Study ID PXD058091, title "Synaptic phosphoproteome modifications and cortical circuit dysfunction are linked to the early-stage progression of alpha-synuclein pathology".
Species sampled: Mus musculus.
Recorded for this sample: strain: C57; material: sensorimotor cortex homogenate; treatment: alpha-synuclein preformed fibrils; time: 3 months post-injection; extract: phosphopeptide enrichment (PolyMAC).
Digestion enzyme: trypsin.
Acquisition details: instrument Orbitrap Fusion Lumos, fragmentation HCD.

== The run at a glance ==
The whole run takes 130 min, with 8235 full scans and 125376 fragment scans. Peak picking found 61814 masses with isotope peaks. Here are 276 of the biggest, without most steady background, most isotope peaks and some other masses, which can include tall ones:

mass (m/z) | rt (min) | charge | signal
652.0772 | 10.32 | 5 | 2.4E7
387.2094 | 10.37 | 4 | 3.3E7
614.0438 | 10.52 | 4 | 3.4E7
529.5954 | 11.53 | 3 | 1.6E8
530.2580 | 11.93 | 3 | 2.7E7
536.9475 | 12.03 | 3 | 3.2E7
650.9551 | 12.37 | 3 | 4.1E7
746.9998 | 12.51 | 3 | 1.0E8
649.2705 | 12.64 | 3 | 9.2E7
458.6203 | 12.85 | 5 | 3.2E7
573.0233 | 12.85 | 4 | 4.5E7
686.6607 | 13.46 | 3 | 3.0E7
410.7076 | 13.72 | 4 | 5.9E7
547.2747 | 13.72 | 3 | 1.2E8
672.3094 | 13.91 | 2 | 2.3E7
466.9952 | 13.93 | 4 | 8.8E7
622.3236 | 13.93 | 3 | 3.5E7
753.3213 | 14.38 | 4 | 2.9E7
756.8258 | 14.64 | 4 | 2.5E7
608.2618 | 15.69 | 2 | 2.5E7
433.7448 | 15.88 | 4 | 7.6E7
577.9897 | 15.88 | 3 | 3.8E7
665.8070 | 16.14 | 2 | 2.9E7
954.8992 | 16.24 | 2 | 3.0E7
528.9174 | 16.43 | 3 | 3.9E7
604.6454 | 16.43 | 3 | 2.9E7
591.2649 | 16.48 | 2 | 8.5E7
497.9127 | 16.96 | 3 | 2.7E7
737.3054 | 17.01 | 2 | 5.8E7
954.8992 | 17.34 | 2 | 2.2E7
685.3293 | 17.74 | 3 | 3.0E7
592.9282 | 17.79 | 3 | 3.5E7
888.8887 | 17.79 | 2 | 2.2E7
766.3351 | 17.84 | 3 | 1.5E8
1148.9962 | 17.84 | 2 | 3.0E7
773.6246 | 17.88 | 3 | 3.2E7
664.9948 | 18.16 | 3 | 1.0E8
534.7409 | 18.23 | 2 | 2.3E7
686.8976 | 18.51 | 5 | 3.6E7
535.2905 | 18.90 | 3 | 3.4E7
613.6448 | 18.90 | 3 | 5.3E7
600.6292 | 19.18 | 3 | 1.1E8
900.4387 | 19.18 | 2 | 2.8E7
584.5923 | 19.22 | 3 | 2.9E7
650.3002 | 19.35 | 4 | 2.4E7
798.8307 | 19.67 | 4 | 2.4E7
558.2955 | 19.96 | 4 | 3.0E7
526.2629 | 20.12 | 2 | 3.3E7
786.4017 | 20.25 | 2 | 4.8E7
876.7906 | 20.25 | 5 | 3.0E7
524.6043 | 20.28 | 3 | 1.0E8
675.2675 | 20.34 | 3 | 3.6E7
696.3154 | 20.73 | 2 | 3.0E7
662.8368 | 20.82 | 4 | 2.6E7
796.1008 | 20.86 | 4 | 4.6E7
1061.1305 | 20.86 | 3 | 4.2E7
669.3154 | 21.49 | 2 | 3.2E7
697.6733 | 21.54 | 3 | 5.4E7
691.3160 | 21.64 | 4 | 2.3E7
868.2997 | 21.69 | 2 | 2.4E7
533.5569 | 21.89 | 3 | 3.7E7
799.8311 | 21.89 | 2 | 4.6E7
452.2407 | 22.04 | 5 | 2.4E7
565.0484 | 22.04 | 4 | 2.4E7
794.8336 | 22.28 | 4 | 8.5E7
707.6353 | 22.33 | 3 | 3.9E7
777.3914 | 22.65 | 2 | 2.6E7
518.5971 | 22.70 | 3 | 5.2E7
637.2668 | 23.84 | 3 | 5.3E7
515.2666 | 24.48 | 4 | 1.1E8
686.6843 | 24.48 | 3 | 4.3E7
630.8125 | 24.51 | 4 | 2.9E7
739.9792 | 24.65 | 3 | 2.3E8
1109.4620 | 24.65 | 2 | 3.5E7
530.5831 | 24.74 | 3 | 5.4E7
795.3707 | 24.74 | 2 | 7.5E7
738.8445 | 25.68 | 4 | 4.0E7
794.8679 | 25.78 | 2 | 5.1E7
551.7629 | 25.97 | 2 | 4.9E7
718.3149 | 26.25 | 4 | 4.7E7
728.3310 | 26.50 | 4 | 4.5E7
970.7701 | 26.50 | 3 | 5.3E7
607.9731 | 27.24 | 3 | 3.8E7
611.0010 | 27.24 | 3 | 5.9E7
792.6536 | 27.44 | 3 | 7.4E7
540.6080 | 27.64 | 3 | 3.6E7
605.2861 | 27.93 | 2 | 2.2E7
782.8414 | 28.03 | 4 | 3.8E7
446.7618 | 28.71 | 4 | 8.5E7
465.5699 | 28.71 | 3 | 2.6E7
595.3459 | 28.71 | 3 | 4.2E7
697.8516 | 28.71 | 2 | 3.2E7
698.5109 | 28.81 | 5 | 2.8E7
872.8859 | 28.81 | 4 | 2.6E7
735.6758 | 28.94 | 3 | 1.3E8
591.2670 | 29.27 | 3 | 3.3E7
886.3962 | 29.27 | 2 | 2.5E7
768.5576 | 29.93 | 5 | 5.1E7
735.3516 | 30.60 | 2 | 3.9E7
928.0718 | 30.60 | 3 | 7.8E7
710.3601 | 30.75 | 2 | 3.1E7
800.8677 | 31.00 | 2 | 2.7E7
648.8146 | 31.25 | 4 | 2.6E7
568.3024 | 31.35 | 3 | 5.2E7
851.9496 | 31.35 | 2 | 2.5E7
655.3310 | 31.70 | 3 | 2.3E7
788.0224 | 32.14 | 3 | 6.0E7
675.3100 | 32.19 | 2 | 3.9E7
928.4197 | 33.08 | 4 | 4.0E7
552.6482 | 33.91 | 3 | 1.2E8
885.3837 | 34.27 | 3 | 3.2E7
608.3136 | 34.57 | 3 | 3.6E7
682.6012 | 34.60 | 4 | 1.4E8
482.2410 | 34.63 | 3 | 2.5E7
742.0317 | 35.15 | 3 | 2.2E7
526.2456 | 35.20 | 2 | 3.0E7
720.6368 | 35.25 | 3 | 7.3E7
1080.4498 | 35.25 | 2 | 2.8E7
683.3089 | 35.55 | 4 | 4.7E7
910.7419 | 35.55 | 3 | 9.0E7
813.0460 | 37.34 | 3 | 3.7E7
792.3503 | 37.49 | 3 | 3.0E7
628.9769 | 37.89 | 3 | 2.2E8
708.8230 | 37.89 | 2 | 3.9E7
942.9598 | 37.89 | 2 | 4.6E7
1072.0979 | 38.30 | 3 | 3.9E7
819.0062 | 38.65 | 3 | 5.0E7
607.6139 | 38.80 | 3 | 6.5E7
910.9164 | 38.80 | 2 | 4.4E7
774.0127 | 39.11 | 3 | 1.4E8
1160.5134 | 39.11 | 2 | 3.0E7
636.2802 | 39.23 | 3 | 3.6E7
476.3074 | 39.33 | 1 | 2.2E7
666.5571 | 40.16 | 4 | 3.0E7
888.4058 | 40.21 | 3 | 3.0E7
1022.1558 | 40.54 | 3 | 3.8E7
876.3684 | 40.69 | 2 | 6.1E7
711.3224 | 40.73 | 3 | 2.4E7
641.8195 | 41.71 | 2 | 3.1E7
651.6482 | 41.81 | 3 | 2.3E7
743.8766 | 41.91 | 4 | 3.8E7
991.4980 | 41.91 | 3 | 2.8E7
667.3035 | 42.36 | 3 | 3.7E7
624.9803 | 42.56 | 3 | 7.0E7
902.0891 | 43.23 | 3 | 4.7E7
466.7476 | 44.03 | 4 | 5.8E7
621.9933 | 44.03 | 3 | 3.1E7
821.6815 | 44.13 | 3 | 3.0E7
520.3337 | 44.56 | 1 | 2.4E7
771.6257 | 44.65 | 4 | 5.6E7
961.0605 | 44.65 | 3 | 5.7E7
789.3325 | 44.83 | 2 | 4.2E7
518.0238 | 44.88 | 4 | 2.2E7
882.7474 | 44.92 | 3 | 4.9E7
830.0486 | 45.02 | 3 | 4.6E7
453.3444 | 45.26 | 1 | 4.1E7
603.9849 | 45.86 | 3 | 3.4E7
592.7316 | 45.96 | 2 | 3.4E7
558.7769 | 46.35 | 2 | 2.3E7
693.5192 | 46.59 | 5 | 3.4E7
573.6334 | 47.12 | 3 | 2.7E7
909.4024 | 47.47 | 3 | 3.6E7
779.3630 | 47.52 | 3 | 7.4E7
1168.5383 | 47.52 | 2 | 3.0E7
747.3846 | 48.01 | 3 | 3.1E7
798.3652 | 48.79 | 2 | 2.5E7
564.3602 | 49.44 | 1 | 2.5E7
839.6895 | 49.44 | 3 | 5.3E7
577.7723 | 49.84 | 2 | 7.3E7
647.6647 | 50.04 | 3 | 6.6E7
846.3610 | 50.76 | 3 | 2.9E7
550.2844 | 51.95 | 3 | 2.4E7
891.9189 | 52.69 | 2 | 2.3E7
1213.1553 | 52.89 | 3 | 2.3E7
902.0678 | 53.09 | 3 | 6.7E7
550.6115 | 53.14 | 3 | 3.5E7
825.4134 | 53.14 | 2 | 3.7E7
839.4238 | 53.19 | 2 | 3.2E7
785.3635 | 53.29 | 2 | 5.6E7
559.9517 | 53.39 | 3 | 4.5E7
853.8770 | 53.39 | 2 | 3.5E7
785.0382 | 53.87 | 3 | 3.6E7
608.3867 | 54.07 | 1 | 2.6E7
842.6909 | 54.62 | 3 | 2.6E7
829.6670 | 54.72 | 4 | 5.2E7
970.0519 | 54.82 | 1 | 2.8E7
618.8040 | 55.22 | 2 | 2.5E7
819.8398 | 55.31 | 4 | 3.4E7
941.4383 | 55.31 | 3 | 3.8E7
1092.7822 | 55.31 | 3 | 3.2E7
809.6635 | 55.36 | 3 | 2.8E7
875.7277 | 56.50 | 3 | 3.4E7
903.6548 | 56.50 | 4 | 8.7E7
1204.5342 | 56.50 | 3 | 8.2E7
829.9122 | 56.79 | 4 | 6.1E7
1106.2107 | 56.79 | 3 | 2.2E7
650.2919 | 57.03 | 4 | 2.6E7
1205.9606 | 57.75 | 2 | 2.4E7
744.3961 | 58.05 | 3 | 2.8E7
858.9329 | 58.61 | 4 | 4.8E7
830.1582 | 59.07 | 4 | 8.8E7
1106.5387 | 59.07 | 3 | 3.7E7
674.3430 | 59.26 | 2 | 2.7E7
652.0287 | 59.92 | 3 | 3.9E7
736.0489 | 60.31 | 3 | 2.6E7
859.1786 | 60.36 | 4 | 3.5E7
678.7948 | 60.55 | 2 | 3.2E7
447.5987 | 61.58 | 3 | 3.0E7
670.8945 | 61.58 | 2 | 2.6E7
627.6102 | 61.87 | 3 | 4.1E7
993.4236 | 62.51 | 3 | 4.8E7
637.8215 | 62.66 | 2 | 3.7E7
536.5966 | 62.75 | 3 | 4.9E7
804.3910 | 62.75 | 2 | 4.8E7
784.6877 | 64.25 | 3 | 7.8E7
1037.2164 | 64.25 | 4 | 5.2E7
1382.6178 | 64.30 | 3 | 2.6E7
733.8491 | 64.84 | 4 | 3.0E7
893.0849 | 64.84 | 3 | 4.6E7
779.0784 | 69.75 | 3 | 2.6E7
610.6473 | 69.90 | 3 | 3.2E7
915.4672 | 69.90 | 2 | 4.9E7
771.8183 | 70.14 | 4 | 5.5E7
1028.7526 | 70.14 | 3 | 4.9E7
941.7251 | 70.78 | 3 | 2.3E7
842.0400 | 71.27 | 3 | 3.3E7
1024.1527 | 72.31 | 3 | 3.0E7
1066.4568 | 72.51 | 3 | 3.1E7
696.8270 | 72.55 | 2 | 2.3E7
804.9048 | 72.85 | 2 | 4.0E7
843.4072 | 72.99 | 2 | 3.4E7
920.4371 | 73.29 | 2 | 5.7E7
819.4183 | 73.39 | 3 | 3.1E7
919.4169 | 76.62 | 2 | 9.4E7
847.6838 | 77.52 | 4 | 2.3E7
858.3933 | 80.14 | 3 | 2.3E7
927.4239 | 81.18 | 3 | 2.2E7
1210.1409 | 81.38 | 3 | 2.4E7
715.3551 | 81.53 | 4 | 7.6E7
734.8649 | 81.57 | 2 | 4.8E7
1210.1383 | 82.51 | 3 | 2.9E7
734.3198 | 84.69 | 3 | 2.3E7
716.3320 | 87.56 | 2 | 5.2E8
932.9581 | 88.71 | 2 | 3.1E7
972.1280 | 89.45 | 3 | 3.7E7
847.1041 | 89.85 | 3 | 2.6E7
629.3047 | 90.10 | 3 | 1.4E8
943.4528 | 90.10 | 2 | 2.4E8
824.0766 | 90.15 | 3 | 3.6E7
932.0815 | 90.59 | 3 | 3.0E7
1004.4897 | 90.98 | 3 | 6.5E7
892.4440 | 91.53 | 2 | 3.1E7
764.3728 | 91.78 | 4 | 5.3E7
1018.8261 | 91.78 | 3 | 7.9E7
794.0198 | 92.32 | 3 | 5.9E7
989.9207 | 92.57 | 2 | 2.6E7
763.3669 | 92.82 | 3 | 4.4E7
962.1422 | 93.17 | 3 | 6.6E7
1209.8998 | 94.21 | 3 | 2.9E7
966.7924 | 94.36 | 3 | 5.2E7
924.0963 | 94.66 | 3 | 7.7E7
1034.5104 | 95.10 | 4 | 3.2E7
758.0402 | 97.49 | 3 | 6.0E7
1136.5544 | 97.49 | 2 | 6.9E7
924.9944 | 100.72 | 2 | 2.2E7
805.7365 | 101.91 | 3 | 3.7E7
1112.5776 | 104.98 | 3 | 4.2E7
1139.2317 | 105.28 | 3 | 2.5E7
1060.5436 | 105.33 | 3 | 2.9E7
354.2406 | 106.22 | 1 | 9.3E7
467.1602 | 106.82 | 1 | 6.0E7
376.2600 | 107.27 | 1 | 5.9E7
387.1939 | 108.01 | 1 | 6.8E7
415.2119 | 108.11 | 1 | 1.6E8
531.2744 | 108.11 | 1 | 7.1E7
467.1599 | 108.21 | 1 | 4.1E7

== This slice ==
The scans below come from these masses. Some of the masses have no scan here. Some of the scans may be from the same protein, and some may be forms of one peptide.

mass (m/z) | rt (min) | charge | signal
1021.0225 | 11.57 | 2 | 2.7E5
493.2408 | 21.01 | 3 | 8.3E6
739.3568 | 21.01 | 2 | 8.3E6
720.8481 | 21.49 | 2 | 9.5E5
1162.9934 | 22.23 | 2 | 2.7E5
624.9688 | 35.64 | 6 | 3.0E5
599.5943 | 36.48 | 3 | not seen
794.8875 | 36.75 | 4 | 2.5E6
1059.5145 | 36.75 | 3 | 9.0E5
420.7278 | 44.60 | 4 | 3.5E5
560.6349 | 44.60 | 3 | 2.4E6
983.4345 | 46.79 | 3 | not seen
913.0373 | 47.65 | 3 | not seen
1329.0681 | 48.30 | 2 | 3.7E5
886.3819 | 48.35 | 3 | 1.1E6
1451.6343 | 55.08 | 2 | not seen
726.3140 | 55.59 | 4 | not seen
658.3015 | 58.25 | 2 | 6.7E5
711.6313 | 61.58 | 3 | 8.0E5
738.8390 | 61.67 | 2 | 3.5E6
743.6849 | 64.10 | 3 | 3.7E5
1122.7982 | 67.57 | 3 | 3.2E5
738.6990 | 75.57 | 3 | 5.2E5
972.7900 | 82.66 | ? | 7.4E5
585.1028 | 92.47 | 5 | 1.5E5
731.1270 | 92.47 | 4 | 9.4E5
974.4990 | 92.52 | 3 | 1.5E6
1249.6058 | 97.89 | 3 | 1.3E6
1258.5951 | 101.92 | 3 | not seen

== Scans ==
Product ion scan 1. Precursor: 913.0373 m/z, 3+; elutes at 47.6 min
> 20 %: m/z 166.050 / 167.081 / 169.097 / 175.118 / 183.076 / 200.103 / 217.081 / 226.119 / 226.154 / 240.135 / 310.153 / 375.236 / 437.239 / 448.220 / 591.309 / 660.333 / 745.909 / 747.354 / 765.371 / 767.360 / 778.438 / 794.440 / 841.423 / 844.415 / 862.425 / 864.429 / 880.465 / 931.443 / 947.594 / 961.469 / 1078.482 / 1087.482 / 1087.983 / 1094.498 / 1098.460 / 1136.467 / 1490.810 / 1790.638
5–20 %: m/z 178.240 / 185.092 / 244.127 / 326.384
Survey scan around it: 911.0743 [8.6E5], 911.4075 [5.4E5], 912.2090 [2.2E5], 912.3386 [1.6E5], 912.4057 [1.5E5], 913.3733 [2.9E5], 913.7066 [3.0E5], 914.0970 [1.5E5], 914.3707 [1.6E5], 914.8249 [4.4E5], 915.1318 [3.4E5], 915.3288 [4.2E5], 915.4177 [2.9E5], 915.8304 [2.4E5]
Top candidate: AQPAPPELNSES[+79.9663]EDYS[+79.9663]PSSSETVR [55%] or AQPAPPELNS[+79.9663]ESEDYS[+79.9663]PSSSETVR [30%]
Peaks accounted for under the best match:
y1: 175.118
b2-NH3: 183.076
b2: 200.103
y4-NH3^2: 244.127
y3: 375.236
int PPEL: 437.239
b5-NH3: 448.220
y5: 591.309
y6-H2O: 660.333
y7: 765.371
y8-H2O: 844.415
y8: 862.425
y9-H3PO4: 931.443
y20-H3PO4^2: 1136.467

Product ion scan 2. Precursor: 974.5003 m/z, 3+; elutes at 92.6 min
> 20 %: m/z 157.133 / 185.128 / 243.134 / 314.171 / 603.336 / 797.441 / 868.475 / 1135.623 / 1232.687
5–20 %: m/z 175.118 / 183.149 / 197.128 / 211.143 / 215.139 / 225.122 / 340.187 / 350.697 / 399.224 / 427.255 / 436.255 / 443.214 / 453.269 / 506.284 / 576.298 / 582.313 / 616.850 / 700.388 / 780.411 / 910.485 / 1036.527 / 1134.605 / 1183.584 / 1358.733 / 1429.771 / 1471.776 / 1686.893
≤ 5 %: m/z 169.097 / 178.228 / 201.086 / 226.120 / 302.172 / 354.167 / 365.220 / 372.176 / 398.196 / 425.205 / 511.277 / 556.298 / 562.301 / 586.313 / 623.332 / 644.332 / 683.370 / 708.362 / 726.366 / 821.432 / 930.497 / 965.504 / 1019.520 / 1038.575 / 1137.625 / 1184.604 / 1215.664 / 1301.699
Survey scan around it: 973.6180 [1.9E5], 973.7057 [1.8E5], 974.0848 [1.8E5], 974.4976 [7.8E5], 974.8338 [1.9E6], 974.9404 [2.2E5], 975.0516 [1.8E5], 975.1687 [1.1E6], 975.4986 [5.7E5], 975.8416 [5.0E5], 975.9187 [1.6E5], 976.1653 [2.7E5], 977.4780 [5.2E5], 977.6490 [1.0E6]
Top candidate: ALELEPLELEGSLAGS[+79.9663]PPGLAPPPPPHR [99%]
Peaks accounted for:
a2: 157.133
int AP: 169.097
y1: 175.118
int PL-CO: 183.149
b2: 185.128
int PL: 211.143
int LE-CO: 215.139
int LE-H2O: 225.122
int LE: 243.134
y5^2: 302.172
b3: 314.171
int LEP: 340.187
y6^2: 350.697
int ELE-H2O: 354.167
int PPGL: 365.220
int ELE: 372.176
y7^2: 399.224
b4: 427.255
int PPGLA: 436.255
int LEPL: 453.269
y4: 506.284
y10-NH3^2: 511.277
b5: 556.298
int PLELE: 582.313
y5-NH3: 586.313
y5: 603.336
y12^2: 616.850
int PPPPPH: 623.332
y6-NH3: 683.370
y6: 700.388
y7-NH3: 780.411
y7: 797.441
y8: 868.475
y10: 1038.575
y23-H3PO4^2: 1134.605
y11: 1135.623
y23^2: 1183.584
y12-NH3: 1215.664
y12: 1232.687
y13-H3PO4: 1301.699
y14-H3PO4: 1358.733
y15-H3PO4: 1429.771
y18-H3PO4: 1686.893

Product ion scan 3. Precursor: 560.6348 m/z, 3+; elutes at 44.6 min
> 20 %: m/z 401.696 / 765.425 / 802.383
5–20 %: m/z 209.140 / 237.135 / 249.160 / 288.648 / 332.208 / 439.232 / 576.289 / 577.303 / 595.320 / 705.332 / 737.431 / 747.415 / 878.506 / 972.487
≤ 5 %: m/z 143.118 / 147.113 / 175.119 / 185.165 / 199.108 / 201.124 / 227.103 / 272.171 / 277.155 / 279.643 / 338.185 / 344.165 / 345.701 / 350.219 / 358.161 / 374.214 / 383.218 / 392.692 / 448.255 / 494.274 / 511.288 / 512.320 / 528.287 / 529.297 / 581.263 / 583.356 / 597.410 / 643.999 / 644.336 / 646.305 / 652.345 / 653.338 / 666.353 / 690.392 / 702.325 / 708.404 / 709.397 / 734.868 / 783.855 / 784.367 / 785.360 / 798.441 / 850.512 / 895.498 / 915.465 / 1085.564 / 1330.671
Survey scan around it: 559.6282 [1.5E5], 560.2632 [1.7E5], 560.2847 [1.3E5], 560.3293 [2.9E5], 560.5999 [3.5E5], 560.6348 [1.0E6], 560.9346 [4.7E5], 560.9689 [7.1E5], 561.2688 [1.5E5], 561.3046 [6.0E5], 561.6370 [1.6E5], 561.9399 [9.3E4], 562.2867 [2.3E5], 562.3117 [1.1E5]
Top candidate: HVLSGTLGIPEHTYR [99%]
Peaks accounted for:
y1: 175.119
int PE-CO: 199.108
int LS: 201.124
a2: 209.140
int PE: 227.103
b2: 237.135
y4-H2O^2: 279.643
y4^2: 288.648
b3-H2O: 332.208
y2: 338.185
y5-H2O^2: 344.165
b7-H2O^2: 345.701
b3: 350.219
b8-H2O^2: 374.214
b8^2: 383.218
y6-H2O^2: 392.692
y6^2: 401.696
y3: 439.232
b5: 494.274
y4: 576.289
b6-H2O: 577.303
b6: 595.320
b7-H2O: 690.392
y5: 705.332
b7: 708.404
a8: 737.431
b8-H2O: 747.415
b8: 765.425
y6-H2O: 784.367
y6-NH3: 785.360
y6: 802.383
a9: 850.512
b9: 878.506
y7: 915.465
y8: 972.487
y9: 1085.564
y12: 1330.671

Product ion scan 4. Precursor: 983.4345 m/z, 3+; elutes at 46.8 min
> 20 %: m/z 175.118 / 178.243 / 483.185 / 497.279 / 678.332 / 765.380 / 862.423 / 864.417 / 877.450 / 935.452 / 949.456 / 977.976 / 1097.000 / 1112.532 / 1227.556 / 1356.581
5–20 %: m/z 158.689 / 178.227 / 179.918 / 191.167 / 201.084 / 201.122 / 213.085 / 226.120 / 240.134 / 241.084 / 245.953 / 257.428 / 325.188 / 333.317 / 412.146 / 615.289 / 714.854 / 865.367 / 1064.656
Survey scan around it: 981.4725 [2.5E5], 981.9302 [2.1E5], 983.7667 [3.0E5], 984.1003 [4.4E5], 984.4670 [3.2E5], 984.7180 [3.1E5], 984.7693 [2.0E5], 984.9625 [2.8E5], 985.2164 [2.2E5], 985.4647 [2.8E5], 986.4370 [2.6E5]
Top candidate: YKAQPAPPELNS[+79.9663]ESEDYSPSSSETVR [60%] or YKAQPAPPELNSES[+79.9663]EDYSPSSSETVR [30%]
Peaks accounted for under the best match:
y1: 175.118
y6: 678.332
y7: 765.380
y8: 862.423
y9: 949.456
y10: 1112.532
y11: 1227.556
y12: 1356.581

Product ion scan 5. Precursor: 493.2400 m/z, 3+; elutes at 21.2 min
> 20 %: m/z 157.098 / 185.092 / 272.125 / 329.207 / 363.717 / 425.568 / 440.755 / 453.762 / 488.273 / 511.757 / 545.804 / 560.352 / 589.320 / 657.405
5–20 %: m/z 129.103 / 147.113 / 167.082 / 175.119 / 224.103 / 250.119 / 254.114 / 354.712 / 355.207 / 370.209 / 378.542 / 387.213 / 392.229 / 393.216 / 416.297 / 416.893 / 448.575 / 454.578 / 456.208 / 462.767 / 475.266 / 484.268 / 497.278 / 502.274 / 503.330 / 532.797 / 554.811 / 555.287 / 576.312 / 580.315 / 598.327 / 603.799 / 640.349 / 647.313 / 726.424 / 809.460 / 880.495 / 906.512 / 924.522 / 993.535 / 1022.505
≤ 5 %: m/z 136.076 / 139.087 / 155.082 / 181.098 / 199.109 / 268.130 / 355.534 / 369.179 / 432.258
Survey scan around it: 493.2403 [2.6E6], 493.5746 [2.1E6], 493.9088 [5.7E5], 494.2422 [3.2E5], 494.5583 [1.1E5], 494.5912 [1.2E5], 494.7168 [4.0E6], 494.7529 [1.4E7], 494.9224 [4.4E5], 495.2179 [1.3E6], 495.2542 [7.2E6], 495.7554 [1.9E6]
Top candidate: SPSPSPTS[+79.9663]PGSLRK [99%]
Peaks accounted for:
y1-H2O: 129.103
y1: 147.113
int PG: 155.082
a2: 157.098
b2-H2O: 167.082
int PT-H2O: 181.098
b2: 185.092
int PT: 199.109
b3-H2O: 254.114
b3: 272.125
y6^2: 329.207
y7-H3PO4^2: 363.717
b4: 369.179
y3: 416.297
b5: 456.208
y9-H3PO4^2: 462.767
y4: 503.330
y9^2: 511.757
y11-H3PO4^2: 554.811
y5: 560.352
y12-H3PO4^2: 598.327
y11^2: 603.799
y12^2: 647.313
y6: 657.405
y7-H3PO4: 726.424
y9-H3PO4: 924.522
y9: 1022.505

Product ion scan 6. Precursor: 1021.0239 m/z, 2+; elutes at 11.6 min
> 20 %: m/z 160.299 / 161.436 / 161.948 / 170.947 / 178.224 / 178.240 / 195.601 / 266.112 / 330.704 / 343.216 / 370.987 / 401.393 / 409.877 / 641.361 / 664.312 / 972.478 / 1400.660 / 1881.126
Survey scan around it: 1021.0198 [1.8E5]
Top candidate: NEKIRSLESNINTEHEK [25%]
Peaks accounted for:
b5: 641.361
y12: 1400.660

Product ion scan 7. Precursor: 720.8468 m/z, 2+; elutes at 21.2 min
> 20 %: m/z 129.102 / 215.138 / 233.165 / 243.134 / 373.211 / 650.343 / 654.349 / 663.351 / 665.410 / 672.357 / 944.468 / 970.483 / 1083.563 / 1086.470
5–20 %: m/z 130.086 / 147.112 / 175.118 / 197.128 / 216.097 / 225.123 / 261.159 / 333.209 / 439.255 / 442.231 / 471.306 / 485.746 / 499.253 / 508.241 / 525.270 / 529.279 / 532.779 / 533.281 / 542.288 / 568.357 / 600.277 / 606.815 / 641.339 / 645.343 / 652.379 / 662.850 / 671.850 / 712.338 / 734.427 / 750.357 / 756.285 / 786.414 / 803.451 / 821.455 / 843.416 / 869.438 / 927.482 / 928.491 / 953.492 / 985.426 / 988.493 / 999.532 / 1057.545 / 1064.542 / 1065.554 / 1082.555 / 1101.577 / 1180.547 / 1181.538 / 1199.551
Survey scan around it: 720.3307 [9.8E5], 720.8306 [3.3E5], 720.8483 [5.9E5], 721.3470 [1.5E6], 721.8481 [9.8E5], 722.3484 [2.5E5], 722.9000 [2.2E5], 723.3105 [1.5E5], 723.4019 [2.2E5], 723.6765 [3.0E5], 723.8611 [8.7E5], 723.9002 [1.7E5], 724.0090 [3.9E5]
Top candidate: LFSSSSS[+79.9663]PPPAKR [90%]
Peaks accounted for:
y1: 175.118
a2: 233.165
b2: 261.159
y6^2: 333.209
y4: 471.306
y5: 568.357
y6: 665.410
parent-H3PO4^2: 671.850
parent-NH3^2: 712.338
y7-H3PO4: 734.427
y8-H3PO4: 821.455
y11-H3PO4: 1082.555
y11: 1180.547

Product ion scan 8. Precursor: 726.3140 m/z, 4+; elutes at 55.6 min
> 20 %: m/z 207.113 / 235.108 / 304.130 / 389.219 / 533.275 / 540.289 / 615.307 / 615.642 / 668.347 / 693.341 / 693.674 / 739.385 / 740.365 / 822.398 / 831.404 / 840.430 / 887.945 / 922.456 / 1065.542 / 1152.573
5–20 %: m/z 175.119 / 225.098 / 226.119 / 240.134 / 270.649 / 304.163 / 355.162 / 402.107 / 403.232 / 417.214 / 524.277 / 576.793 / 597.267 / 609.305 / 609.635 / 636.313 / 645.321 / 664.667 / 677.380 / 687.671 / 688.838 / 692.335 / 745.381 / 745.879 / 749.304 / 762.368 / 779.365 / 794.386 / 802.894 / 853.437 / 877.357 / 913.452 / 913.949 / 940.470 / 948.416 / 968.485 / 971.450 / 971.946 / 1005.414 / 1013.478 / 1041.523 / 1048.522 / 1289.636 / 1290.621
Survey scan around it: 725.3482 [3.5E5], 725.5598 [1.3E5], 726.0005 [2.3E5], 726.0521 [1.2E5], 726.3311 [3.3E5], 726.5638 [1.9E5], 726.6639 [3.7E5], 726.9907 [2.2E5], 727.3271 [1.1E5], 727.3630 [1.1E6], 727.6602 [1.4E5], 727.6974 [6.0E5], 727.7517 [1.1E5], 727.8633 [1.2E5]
Top candidate: ALY[+79.9663]LEPSDGVSPTQETGEAQSQDDER [35%] or ALYLEPSDGVS[+79.9663]PTQETGEAQSQDDER [15%]
Peaks accounted for under the best match:
y1: 175.119
y2: 304.163
y6: 749.304
y7: 877.357
y8: 948.416

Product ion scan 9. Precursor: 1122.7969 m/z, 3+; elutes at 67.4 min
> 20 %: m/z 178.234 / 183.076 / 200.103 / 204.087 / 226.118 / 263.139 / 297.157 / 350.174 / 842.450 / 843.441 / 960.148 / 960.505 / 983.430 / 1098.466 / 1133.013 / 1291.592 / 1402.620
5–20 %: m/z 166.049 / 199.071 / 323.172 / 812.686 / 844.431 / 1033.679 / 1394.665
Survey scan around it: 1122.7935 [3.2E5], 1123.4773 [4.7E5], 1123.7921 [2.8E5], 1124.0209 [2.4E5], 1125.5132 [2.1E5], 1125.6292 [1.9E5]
Top candidate: no reliable match

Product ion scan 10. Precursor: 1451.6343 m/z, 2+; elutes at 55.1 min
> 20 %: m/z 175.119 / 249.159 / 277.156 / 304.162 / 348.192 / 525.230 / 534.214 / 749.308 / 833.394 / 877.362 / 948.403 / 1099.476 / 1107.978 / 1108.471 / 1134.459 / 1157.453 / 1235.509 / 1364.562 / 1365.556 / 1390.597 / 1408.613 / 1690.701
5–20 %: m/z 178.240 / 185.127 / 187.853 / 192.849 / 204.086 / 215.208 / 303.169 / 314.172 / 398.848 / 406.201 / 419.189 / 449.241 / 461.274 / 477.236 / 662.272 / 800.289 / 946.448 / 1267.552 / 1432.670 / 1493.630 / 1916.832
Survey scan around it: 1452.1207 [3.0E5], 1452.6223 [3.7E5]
Top candidate: ALYLEPSDGVS[+79.9663]PTQETGEAQSQDDER [90%]
Peaks accounted for:
y1: 175.119
b2: 185.127
int LY-CO: 249.159
int LY: 277.156
y2: 304.162
b3: 348.192
y3: 419.189
b4: 461.274
y4: 534.214
y5: 662.272
y6: 749.308
y7: 877.362
b9: 946.448
y8: 948.403
y21-H3PO4^2: 1107.978
y21-H3PO4^2 isotope: 1108.471
y10: 1134.459
y11: 1235.509
y12: 1364.562
y12 isotope: 1365.556
y15: 1690.701

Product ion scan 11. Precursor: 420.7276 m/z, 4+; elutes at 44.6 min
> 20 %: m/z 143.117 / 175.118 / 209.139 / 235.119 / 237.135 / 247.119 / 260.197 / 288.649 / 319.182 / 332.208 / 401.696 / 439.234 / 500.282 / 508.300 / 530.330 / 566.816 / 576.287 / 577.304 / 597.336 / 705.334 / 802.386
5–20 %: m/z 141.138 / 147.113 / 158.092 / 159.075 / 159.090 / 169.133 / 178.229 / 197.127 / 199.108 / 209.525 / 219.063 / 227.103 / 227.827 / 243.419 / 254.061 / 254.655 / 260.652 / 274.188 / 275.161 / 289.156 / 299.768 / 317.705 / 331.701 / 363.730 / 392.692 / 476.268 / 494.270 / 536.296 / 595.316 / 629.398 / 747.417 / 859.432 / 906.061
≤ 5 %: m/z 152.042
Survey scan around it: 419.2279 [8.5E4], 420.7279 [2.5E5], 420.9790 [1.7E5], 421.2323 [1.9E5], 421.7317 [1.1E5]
The same neutral mass as scan 3, in a different charge state and at about the same time. The peaks in common include scan 3's b6, y1, y3, y4, y4^2, y5, y6 and y6^2.
Top candidate: HVLSGTLGIPEHTYR [99%]
Peaks accounted for:
y1-NH3: 158.092
int GT: 159.075
y1: 175.118
int PE-CO: 199.108
a2: 209.139
int PE: 227.103
b2: 237.135
y4^2: 288.649
b6-H2O^2: 289.156
b3-H2O: 332.208
y6-H2O^2: 392.692
y6^2: 401.696
y3: 439.234
b5-H2O: 476.268
b5: 494.270
y4: 576.287
b6-H2O: 577.304
b6: 595.316
y5: 705.334
b8-H2O: 747.417
y6: 802.386

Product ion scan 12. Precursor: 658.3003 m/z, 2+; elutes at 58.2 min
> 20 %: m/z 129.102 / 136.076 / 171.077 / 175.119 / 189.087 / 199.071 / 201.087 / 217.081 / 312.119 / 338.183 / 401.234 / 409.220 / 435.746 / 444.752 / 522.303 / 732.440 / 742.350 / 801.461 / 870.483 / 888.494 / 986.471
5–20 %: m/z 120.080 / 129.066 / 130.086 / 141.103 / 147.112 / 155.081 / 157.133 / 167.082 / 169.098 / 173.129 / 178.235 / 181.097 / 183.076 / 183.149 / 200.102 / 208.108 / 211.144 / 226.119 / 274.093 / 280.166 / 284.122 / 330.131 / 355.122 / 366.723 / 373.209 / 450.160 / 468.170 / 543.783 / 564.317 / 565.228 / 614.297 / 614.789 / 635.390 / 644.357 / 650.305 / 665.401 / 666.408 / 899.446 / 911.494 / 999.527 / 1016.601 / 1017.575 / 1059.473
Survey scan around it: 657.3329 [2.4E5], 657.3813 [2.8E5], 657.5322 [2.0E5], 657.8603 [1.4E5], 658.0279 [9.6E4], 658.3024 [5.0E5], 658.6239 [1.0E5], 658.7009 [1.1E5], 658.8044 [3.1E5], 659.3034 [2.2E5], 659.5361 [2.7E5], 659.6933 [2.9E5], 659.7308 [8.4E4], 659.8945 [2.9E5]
Top candidate: [+42.0106]-ASESS[+79.9663]PLLAYR [99%]
Peaks accounted for:
imm(Y): 136.076
y1: 175.119
b2-H2O: 183.076
int PL-CO: 183.149
int SE-CO: 189.087
int SE-H2O: 199.071
b2: 201.087
int PL: 211.144
int SE: 217.081
b3-H2O: 312.119
b3: 330.131
y2: 338.183
y6^2: 366.723
y7-H3PO4^2: 401.234
y3: 409.220
y8-H3PO4^2: 444.752
y4: 522.303
y5: 635.390
y6: 732.440
y7-H3PO4: 801.461
y8-H3PO4: 888.494
y7: 899.446
y8: 986.471

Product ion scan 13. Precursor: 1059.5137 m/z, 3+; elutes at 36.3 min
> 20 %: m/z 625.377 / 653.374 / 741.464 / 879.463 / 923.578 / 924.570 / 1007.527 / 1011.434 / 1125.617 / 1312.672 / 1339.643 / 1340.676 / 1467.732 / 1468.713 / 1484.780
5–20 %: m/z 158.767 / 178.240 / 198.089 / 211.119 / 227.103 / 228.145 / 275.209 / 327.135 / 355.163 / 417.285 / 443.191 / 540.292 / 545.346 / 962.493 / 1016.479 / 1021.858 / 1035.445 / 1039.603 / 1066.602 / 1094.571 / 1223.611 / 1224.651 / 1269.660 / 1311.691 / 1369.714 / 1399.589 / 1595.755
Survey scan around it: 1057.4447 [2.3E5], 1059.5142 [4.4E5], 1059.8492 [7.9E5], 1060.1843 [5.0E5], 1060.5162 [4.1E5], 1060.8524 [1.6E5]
Top candidate: ARPSQLPEQSSSAQQNGSVSDIS[+79.9663]PVQAAKK at M+1 [90%] or ARPSQLPEQSSSAQQN[+0.9840]GSVS[+79.9663]DISPVQAAKK [5%]
Peaks accounted for under the best match:
b2-NH3: 211.119
int PE: 227.103
b2: 228.145
y2: 275.209
int PEQ: 355.163
y4: 417.285
b5: 540.292
y5: 545.346
a6: 625.377
b6: 653.374
y7: 741.464
b8: 879.463
y9-H3PO4: 923.578
b9: 1007.527
b10: 1094.571
y11-H3PO4: 1125.617
y11: 1223.611
y25-H3PO4^2: 1269.660
b13: 1339.643
b14: 1467.732
b15: 1595.755

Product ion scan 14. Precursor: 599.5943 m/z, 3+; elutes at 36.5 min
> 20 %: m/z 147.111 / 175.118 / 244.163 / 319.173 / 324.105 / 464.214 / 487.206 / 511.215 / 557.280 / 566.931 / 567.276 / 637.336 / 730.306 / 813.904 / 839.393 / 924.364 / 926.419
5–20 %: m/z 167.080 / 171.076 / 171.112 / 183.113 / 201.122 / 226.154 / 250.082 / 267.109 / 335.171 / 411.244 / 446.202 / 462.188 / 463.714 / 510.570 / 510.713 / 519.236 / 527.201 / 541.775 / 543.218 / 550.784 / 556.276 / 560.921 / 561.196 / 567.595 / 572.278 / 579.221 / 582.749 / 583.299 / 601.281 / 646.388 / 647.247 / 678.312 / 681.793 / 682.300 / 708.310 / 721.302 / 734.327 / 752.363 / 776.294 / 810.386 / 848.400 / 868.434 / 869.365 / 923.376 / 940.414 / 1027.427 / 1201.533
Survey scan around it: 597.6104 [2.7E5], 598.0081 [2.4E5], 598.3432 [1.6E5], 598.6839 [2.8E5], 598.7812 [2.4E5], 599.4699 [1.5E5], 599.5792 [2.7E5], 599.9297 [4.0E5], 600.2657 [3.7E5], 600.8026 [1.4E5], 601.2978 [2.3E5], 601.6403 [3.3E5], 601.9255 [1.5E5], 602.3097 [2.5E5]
Top candidate: GLPS[+79.9663]PTHSAHC[+57.0215]SFYR [98%]
Peaks accounted for:
b2: 171.112
y1: 175.118
y7-NH3^2: 462.188
parent-H3PO4^3: 566.931
y4: 572.278
y9^2: 582.749
y11^2: 681.793
y11^2 isotope: 682.300
b13-H2O^2: 721.302
b13^2: 730.306
y6: 869.365
y7-NH3: 923.376
y7: 940.414
y8: 1027.427

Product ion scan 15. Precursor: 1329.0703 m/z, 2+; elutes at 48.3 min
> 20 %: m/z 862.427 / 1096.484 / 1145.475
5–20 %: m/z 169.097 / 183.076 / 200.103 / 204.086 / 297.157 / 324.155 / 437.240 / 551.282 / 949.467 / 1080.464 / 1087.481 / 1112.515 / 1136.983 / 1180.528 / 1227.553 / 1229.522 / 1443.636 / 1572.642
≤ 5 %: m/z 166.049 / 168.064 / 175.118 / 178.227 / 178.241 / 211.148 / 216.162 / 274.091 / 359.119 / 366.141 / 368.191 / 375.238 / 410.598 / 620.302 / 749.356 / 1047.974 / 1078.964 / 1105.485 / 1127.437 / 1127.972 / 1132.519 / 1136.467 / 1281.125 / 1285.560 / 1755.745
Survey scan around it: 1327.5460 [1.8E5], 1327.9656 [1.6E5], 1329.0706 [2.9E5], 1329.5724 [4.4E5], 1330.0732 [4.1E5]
Top candidate: AQPAPPELNS[+79.9663]ESEDYSPSSSETVR [90%] or AQPAPPELNSES[+79.9663]EDYSPSSSETVR [10%]
Peaks accounted for under the best match:
int PA: 169.097
y1: 175.118
b2-NH3: 183.076
b2: 200.103
b3: 297.157
int PPE: 324.155
b4: 368.191
y3: 375.238
int PPEL: 437.240
int PPELN: 551.282
y8: 862.427
y9: 949.467
y19-H3PO4^2: 1047.974
y20-H3PO4^2: 1096.484
y10: 1112.515
y20-H2O^2: 1136.467
y20-NH3^2: 1136.983
y20^2: 1145.475
y22-H3PO4^2: 1180.528
y11: 1227.553
y22^2: 1229.522
y13: 1443.636
y14: 1572.642
y16-H3PO4: 1755.745

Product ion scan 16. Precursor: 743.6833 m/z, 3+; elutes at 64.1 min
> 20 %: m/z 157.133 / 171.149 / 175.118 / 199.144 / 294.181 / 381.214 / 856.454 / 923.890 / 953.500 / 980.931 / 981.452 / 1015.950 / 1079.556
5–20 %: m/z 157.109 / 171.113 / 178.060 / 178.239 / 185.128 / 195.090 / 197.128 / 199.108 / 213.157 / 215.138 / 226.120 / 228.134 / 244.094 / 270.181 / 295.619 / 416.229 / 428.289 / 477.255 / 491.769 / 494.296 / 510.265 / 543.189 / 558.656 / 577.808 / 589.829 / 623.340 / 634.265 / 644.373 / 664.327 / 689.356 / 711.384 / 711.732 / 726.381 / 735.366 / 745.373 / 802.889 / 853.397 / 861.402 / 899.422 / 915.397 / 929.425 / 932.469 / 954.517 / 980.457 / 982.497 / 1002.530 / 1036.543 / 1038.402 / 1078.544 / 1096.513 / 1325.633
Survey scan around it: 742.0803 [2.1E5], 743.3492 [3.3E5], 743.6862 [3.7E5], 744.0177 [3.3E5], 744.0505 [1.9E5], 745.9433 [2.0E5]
Top candidate: VVAIYDY[+79.9663]TKDKDDELSFK [50%] or VVAIY[+79.9663]DYTKDKDDELSFK [40%] or VVAIYDYT[+79.9663]KDKDDELSFK [5%]
Peaks accounted for under the best match:
a2: 171.149
b2: 199.144
b3: 270.181
y2: 294.181
y3: 381.214
y4: 494.296
y5: 623.340
y7: 853.397
y14^2: 923.890
y16^2: 1015.950
y9: 1096.513

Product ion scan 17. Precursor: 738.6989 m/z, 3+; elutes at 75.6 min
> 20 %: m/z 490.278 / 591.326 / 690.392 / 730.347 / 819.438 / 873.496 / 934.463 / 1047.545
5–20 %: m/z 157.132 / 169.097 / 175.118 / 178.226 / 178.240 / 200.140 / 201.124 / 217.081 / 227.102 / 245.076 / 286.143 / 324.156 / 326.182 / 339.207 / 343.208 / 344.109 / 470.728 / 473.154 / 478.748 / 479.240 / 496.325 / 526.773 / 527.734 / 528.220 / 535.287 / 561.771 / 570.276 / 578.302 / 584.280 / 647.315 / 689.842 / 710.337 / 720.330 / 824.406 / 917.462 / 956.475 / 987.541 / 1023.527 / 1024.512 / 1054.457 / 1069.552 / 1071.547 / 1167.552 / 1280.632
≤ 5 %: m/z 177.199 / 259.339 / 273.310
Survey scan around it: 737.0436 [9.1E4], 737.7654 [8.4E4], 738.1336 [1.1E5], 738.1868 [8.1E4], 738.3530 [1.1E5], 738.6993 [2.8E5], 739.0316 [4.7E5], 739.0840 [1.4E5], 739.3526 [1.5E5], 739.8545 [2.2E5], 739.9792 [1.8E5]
Top candidate: KKGS[+79.9663]ISDGSNILDEVTFPAR [55%] or KKGSIS[+79.9663]DGSNILDEVTFPAR [35%] or KKGSISDGS[+79.9663]NILDEVTFPAR [10%]
Peaks accounted for under the best match:
int PA: 169.097
y1: 175.118
int IS: 201.124
int DE-CO: 217.081
int DE: 245.076
y3-NH3: 326.182
y3: 343.208
b10-H3PO4^2: 478.748
y4: 490.278
b5-H3PO4: 496.325
b10^2: 527.734
b11-H3PO4^2: 535.287
b11^2: 584.280
y5: 591.326
y6: 690.392
y7: 819.438
y8: 934.463
b10-H3PO4: 956.475
y9: 1047.545
b10: 1054.457
b11-H3PO4: 1069.552
b11: 1167.552
b12: 1280.632

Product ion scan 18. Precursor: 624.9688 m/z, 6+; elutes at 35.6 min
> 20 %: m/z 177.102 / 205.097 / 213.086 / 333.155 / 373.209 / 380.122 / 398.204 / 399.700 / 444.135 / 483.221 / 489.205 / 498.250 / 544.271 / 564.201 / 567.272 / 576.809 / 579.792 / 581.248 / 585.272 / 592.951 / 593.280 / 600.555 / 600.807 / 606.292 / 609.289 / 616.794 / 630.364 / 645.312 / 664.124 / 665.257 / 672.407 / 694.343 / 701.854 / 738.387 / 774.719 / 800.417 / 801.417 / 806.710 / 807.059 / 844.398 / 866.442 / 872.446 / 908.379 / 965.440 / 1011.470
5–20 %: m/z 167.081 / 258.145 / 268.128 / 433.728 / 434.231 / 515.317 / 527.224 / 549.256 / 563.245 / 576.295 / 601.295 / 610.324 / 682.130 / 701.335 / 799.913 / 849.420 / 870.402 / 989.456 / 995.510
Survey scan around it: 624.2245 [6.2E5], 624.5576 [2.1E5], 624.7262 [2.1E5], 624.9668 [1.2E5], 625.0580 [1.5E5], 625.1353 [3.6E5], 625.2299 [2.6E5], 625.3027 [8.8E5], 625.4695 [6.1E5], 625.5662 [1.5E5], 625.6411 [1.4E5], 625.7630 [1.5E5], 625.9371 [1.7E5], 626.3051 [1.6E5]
Top candidate: GFQPS[+79.9663]RPTAQQEPDGKPASSPVIMASQTTHKEEK [25%] or GFQPSRPT[+79.9663]AQQEPDGKPASSPVIMASQTTHKEEK [15%] or GFQPSRPTAQQEPDGKPASS[+79.9663]PVIMASQTTHKEEK [15%]
Peaks accounted for under the best match:
a2: 177.102
b2: 205.097
y2-H2O: 258.145
b3: 333.155
y9^2: 544.271
y10^2: 579.792
y11^2: 645.312
y12^2: 701.854
y14^2: 799.913
y14^2 isotope: 800.417
y7: 872.446

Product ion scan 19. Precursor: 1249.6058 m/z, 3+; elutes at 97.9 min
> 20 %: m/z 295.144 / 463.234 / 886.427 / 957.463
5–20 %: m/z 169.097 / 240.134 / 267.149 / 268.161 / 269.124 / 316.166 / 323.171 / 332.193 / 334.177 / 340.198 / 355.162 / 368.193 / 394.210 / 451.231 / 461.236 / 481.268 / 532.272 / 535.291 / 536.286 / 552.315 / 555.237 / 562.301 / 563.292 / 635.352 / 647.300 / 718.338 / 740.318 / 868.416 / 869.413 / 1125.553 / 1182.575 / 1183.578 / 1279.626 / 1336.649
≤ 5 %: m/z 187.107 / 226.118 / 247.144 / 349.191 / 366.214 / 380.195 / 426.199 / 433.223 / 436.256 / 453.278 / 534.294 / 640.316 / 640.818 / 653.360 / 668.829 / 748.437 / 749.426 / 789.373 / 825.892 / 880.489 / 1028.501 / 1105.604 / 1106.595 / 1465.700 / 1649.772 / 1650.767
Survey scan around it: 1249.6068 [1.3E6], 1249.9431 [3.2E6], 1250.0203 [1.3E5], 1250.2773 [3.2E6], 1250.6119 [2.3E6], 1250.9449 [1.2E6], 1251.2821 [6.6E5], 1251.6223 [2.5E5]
Top candidate: FFVSVPGNVLATLNGSVLDS[+79.9663]PSEGPGPAAPAADAEGQK [60%] or FFVSVPGNVLATLNGS[+79.9663]VLDSPSEGPGPAAPAADAEGQK [15%] or FFVSVPGNVLAT[+79.9663]LNGSVLDSPSEGPGPAAPAADAEGQK [10%]
Peaks accounted for under the best match:
int PA: 169.097
int VS: 187.107
int GPA: 226.118
int PAA: 240.134
int FV: 247.144
a2: 267.149
int PGN: 269.124
b2: 295.144
int FVS-H2O: 316.166
int PGPA: 323.171
y3: 332.193
int FVS: 334.177
int PAAD: 355.162
a3: 366.214
int VPGN: 368.193
b3: 394.210
int PAADA: 426.199
y4: 461.236
b4-H2O: 463.234
y5: 532.272
int PGNVLA: 552.315
b5-H2O: 562.301
y14^2: 640.316
y14^2 isotope: 640.818
y6: 647.300
y15^2: 668.829
y7: 718.338
y8: 789.373
y9-H2O: 868.416
y9-H2O isotope: 869.413
y9: 886.427
y10: 957.463
y11: 1028.501
y12: 1125.553
y13: 1182.575
y13 isotope: 1183.578
y14: 1279.626
y15: 1336.649
y16: 1465.700
y18: 1649.772
y18 isotope: 1650.767

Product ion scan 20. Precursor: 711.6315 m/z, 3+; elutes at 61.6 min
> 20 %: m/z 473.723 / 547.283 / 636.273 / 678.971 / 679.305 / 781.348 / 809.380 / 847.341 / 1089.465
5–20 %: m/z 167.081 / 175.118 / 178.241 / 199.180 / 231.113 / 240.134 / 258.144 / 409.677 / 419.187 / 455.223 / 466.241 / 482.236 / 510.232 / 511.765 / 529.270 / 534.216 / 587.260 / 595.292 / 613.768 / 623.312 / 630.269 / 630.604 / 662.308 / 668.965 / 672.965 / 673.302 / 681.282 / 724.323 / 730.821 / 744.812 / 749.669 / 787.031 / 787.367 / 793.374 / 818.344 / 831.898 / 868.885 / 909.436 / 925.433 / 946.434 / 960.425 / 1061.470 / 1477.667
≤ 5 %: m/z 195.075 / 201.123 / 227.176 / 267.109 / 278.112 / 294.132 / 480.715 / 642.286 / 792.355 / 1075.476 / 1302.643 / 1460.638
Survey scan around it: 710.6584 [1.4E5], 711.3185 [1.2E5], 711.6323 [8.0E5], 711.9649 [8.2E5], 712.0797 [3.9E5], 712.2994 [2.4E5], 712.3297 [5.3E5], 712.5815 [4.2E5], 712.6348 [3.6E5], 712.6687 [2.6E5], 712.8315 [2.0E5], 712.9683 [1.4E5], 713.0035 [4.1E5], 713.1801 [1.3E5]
Top candidate: [+42.0106]-S[+79.9663]FGRDMELEHFDERDK [90%]
Peaks accounted for:
int EH: 267.109
b5-H3PO4^2: 294.132
y7^2: 473.723
b8-H3PO4^2: 480.715
y4-H2O: 529.270
y4: 547.283
b5-H3PO4: 587.260
b10-H3PO4^2: 613.768
y5: 662.308
parent-H3PO4^3: 678.971
parent-H3PO4^3 isotope: 679.305
b12-H3PO4^2: 744.812
y6-NH3: 792.355
y6: 809.380
b7-H3PO4: 847.341
y7: 946.434
b8-H3PO4: 960.425
y8: 1075.476
b9-H3PO4: 1089.465

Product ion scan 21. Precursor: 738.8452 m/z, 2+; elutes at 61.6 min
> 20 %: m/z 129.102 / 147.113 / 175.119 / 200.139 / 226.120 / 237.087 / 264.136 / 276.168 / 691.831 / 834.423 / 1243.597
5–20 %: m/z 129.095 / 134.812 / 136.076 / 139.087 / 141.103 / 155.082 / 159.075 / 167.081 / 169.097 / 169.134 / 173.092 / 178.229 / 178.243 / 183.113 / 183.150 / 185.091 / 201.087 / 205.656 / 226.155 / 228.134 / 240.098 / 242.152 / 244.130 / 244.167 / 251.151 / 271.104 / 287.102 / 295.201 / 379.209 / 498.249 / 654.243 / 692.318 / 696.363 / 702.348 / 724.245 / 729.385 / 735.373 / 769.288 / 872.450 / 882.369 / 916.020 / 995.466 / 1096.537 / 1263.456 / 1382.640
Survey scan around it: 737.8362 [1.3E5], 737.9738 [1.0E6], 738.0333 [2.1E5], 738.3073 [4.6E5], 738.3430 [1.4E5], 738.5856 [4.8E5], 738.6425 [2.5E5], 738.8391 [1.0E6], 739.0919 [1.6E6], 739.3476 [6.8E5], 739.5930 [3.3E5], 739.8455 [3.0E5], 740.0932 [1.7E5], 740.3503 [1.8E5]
Top candidate: no peptide assigned

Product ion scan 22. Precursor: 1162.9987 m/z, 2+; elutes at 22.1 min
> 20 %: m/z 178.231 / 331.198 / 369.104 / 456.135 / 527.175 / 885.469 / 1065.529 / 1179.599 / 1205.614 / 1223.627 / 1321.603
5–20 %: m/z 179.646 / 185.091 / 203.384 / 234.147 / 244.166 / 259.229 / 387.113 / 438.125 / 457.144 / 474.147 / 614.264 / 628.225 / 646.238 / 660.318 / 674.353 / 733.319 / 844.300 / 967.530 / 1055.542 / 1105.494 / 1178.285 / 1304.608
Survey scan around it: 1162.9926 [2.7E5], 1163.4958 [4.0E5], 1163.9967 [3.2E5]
Top candidate: unassigned

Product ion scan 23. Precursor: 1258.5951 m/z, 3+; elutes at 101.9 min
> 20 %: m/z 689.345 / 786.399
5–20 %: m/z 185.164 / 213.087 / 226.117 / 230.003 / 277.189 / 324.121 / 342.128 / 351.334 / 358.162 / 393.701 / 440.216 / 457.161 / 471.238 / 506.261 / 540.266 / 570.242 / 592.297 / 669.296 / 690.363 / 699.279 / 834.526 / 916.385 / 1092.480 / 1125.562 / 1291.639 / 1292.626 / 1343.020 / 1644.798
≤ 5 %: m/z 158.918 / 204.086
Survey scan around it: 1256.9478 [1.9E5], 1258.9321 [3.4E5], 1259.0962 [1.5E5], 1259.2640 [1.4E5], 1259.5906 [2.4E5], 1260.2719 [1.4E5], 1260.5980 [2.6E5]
Top candidate: EIDLESIFSLNPDLVPDEDIEPS[+79.9663]PELPPPSSSSK at M+1 [45%] or EIDLES[+79.9663]IFSLNPDLVPDEDIEPSPELPPPSSSSK at M+1 [10%] or EIDLESIFS[+79.9663]LNPDLVPDEDIEPSPELPPPSSSSK at M+1 [5%]
Peaks accounted for under the best match:
int PD: 213.087
int PDE: 342.128
b3: 358.162
y8^2: 393.701
int LNPD: 440.216
b4: 471.238
y10-NH3^2: 506.261
int PDEDI: 570.242
y6: 592.297
y7: 689.345
int PDEDIE: 699.279
y8: 786.399
y11: 1125.562
y13-H3PO4: 1291.639

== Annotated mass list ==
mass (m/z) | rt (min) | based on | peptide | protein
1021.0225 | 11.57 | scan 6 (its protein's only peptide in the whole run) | NEKIRSLESNINTEHEK (only a guess) | Ccdc18, if the peptide is right (rests on one peptide)
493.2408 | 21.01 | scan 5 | SPSPSPTS[+79.9663]PGSLRK | Dclk1
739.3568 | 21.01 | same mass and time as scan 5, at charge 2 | SPSPSPTS[+79.9663]PGSLRK | Dclk1
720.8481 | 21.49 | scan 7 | LFSSSSS[+79.9663]PPPAKR | Mapk8ip3
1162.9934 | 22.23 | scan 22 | unknown | -
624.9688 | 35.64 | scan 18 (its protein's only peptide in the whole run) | GFQPS[+79.9663]RPTAQQEPDGKPASSPVIMASQTTHKEEK (only a guess) | Copb2, if the peptide is right (rests on one peptide)
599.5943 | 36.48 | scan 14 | GLPS[+79.9663]PTHSAHC[+57.0215]SFYR | Dclk1 (or a close relative)
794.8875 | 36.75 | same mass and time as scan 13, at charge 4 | ARPSQLPEQSSSAQQNGSVSDIS[+79.9663]PVQAAKK at M+1 (modification uncertain) | Kif2a
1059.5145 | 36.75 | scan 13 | ARPSQLPEQSSSAQQNGSVSDIS[+79.9663]PVQAAKK at M+1 (modification uncertain) | Kif2a
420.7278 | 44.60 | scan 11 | HVLSGTLGIPEHTYR | Thy1
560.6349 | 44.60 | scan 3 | HVLSGTLGIPEHTYR | Thy1
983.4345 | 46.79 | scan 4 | YKAQPAPPELNS[+79.9663]ESEDYSPSSSETVR (site uncertain) | Dclk1
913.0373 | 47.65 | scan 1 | AQPAPPELNSES[+79.9663]EDYS[+79.9663]PSSSETVR (site uncertain) | Dclk1
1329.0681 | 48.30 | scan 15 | AQPAPPELNS[+79.9663]ESEDYSPSSSETVR (site uncertain) | Dclk1
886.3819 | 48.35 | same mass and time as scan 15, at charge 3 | AQPAPPELNS[+79.9663]ESEDYSPSSSETVR (site uncertain) | Dclk1
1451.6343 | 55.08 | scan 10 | ALYLEPSDGVS[+79.9663]PTQETGEAQSQDDER | Sbf1
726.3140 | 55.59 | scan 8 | ALY[+79.9663]LEPSDGVSPTQETGEAQSQDDER (only a guess) | Sbf1, if the peptide is right
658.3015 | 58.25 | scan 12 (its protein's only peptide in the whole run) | [+42.0106]-ASESS[+79.9663]PLLAYR | Slc12a9 (rests on one peptide)
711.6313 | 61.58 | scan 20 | [+42.0106]-S[+79.9663]FGRDMELEHFDERDK | Dclk1
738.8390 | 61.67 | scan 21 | unknown | -
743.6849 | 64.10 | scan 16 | VVAIYDY[+79.9663]TKDKDDELSFK (site uncertain) | Abi1
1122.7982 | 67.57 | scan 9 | unknown | -
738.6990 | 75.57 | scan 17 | KKGS[+79.9663]ISDGSNILDEVTFPAR (site uncertain) | Mlc1
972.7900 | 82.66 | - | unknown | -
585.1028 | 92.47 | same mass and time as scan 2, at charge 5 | ALELEPLELEGSLAGS[+79.9663]PPGLAPPPPPHR | Prr7
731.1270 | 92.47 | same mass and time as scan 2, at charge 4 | ALELEPLELEGSLAGS[+79.9663]PPGLAPPPPPHR | Prr7
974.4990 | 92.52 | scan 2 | ALELEPLELEGSLAGS[+79.9663]PPGLAPPPPPHR | Prr7
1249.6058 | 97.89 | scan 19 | FFVSVPGNVLATLNGSVLDS[+79.9663]PSEGPGPAAPAADAEGQK (site uncertain) | Mapk8ip3
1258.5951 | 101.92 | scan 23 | EIDLESIFSLNPDLVPDEDIEPS[+79.9663]PELPPPSSSSK at M+1 (only a guess) | Kif2a, if the peptide is right

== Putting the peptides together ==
- Scans 1, 4, 5, 14, 15 and 20: 5 peptides of Serine/threonine-protein kinase DCLK1 (Dclk1, Q9JLM8). These scans cover residues 2-17, 29-43, 330-343 and 725-750 of its 756 residues. 1 of the peptides could also come from a close relative.
- Scans 7 and 19: 2 peptides of C-Jun-amino-terminal kinase-interacting protein 3 (Mapk8ip3, Q9ESN9). These scans cover residues 580-592 and 1242-1279 of its 1337 residues.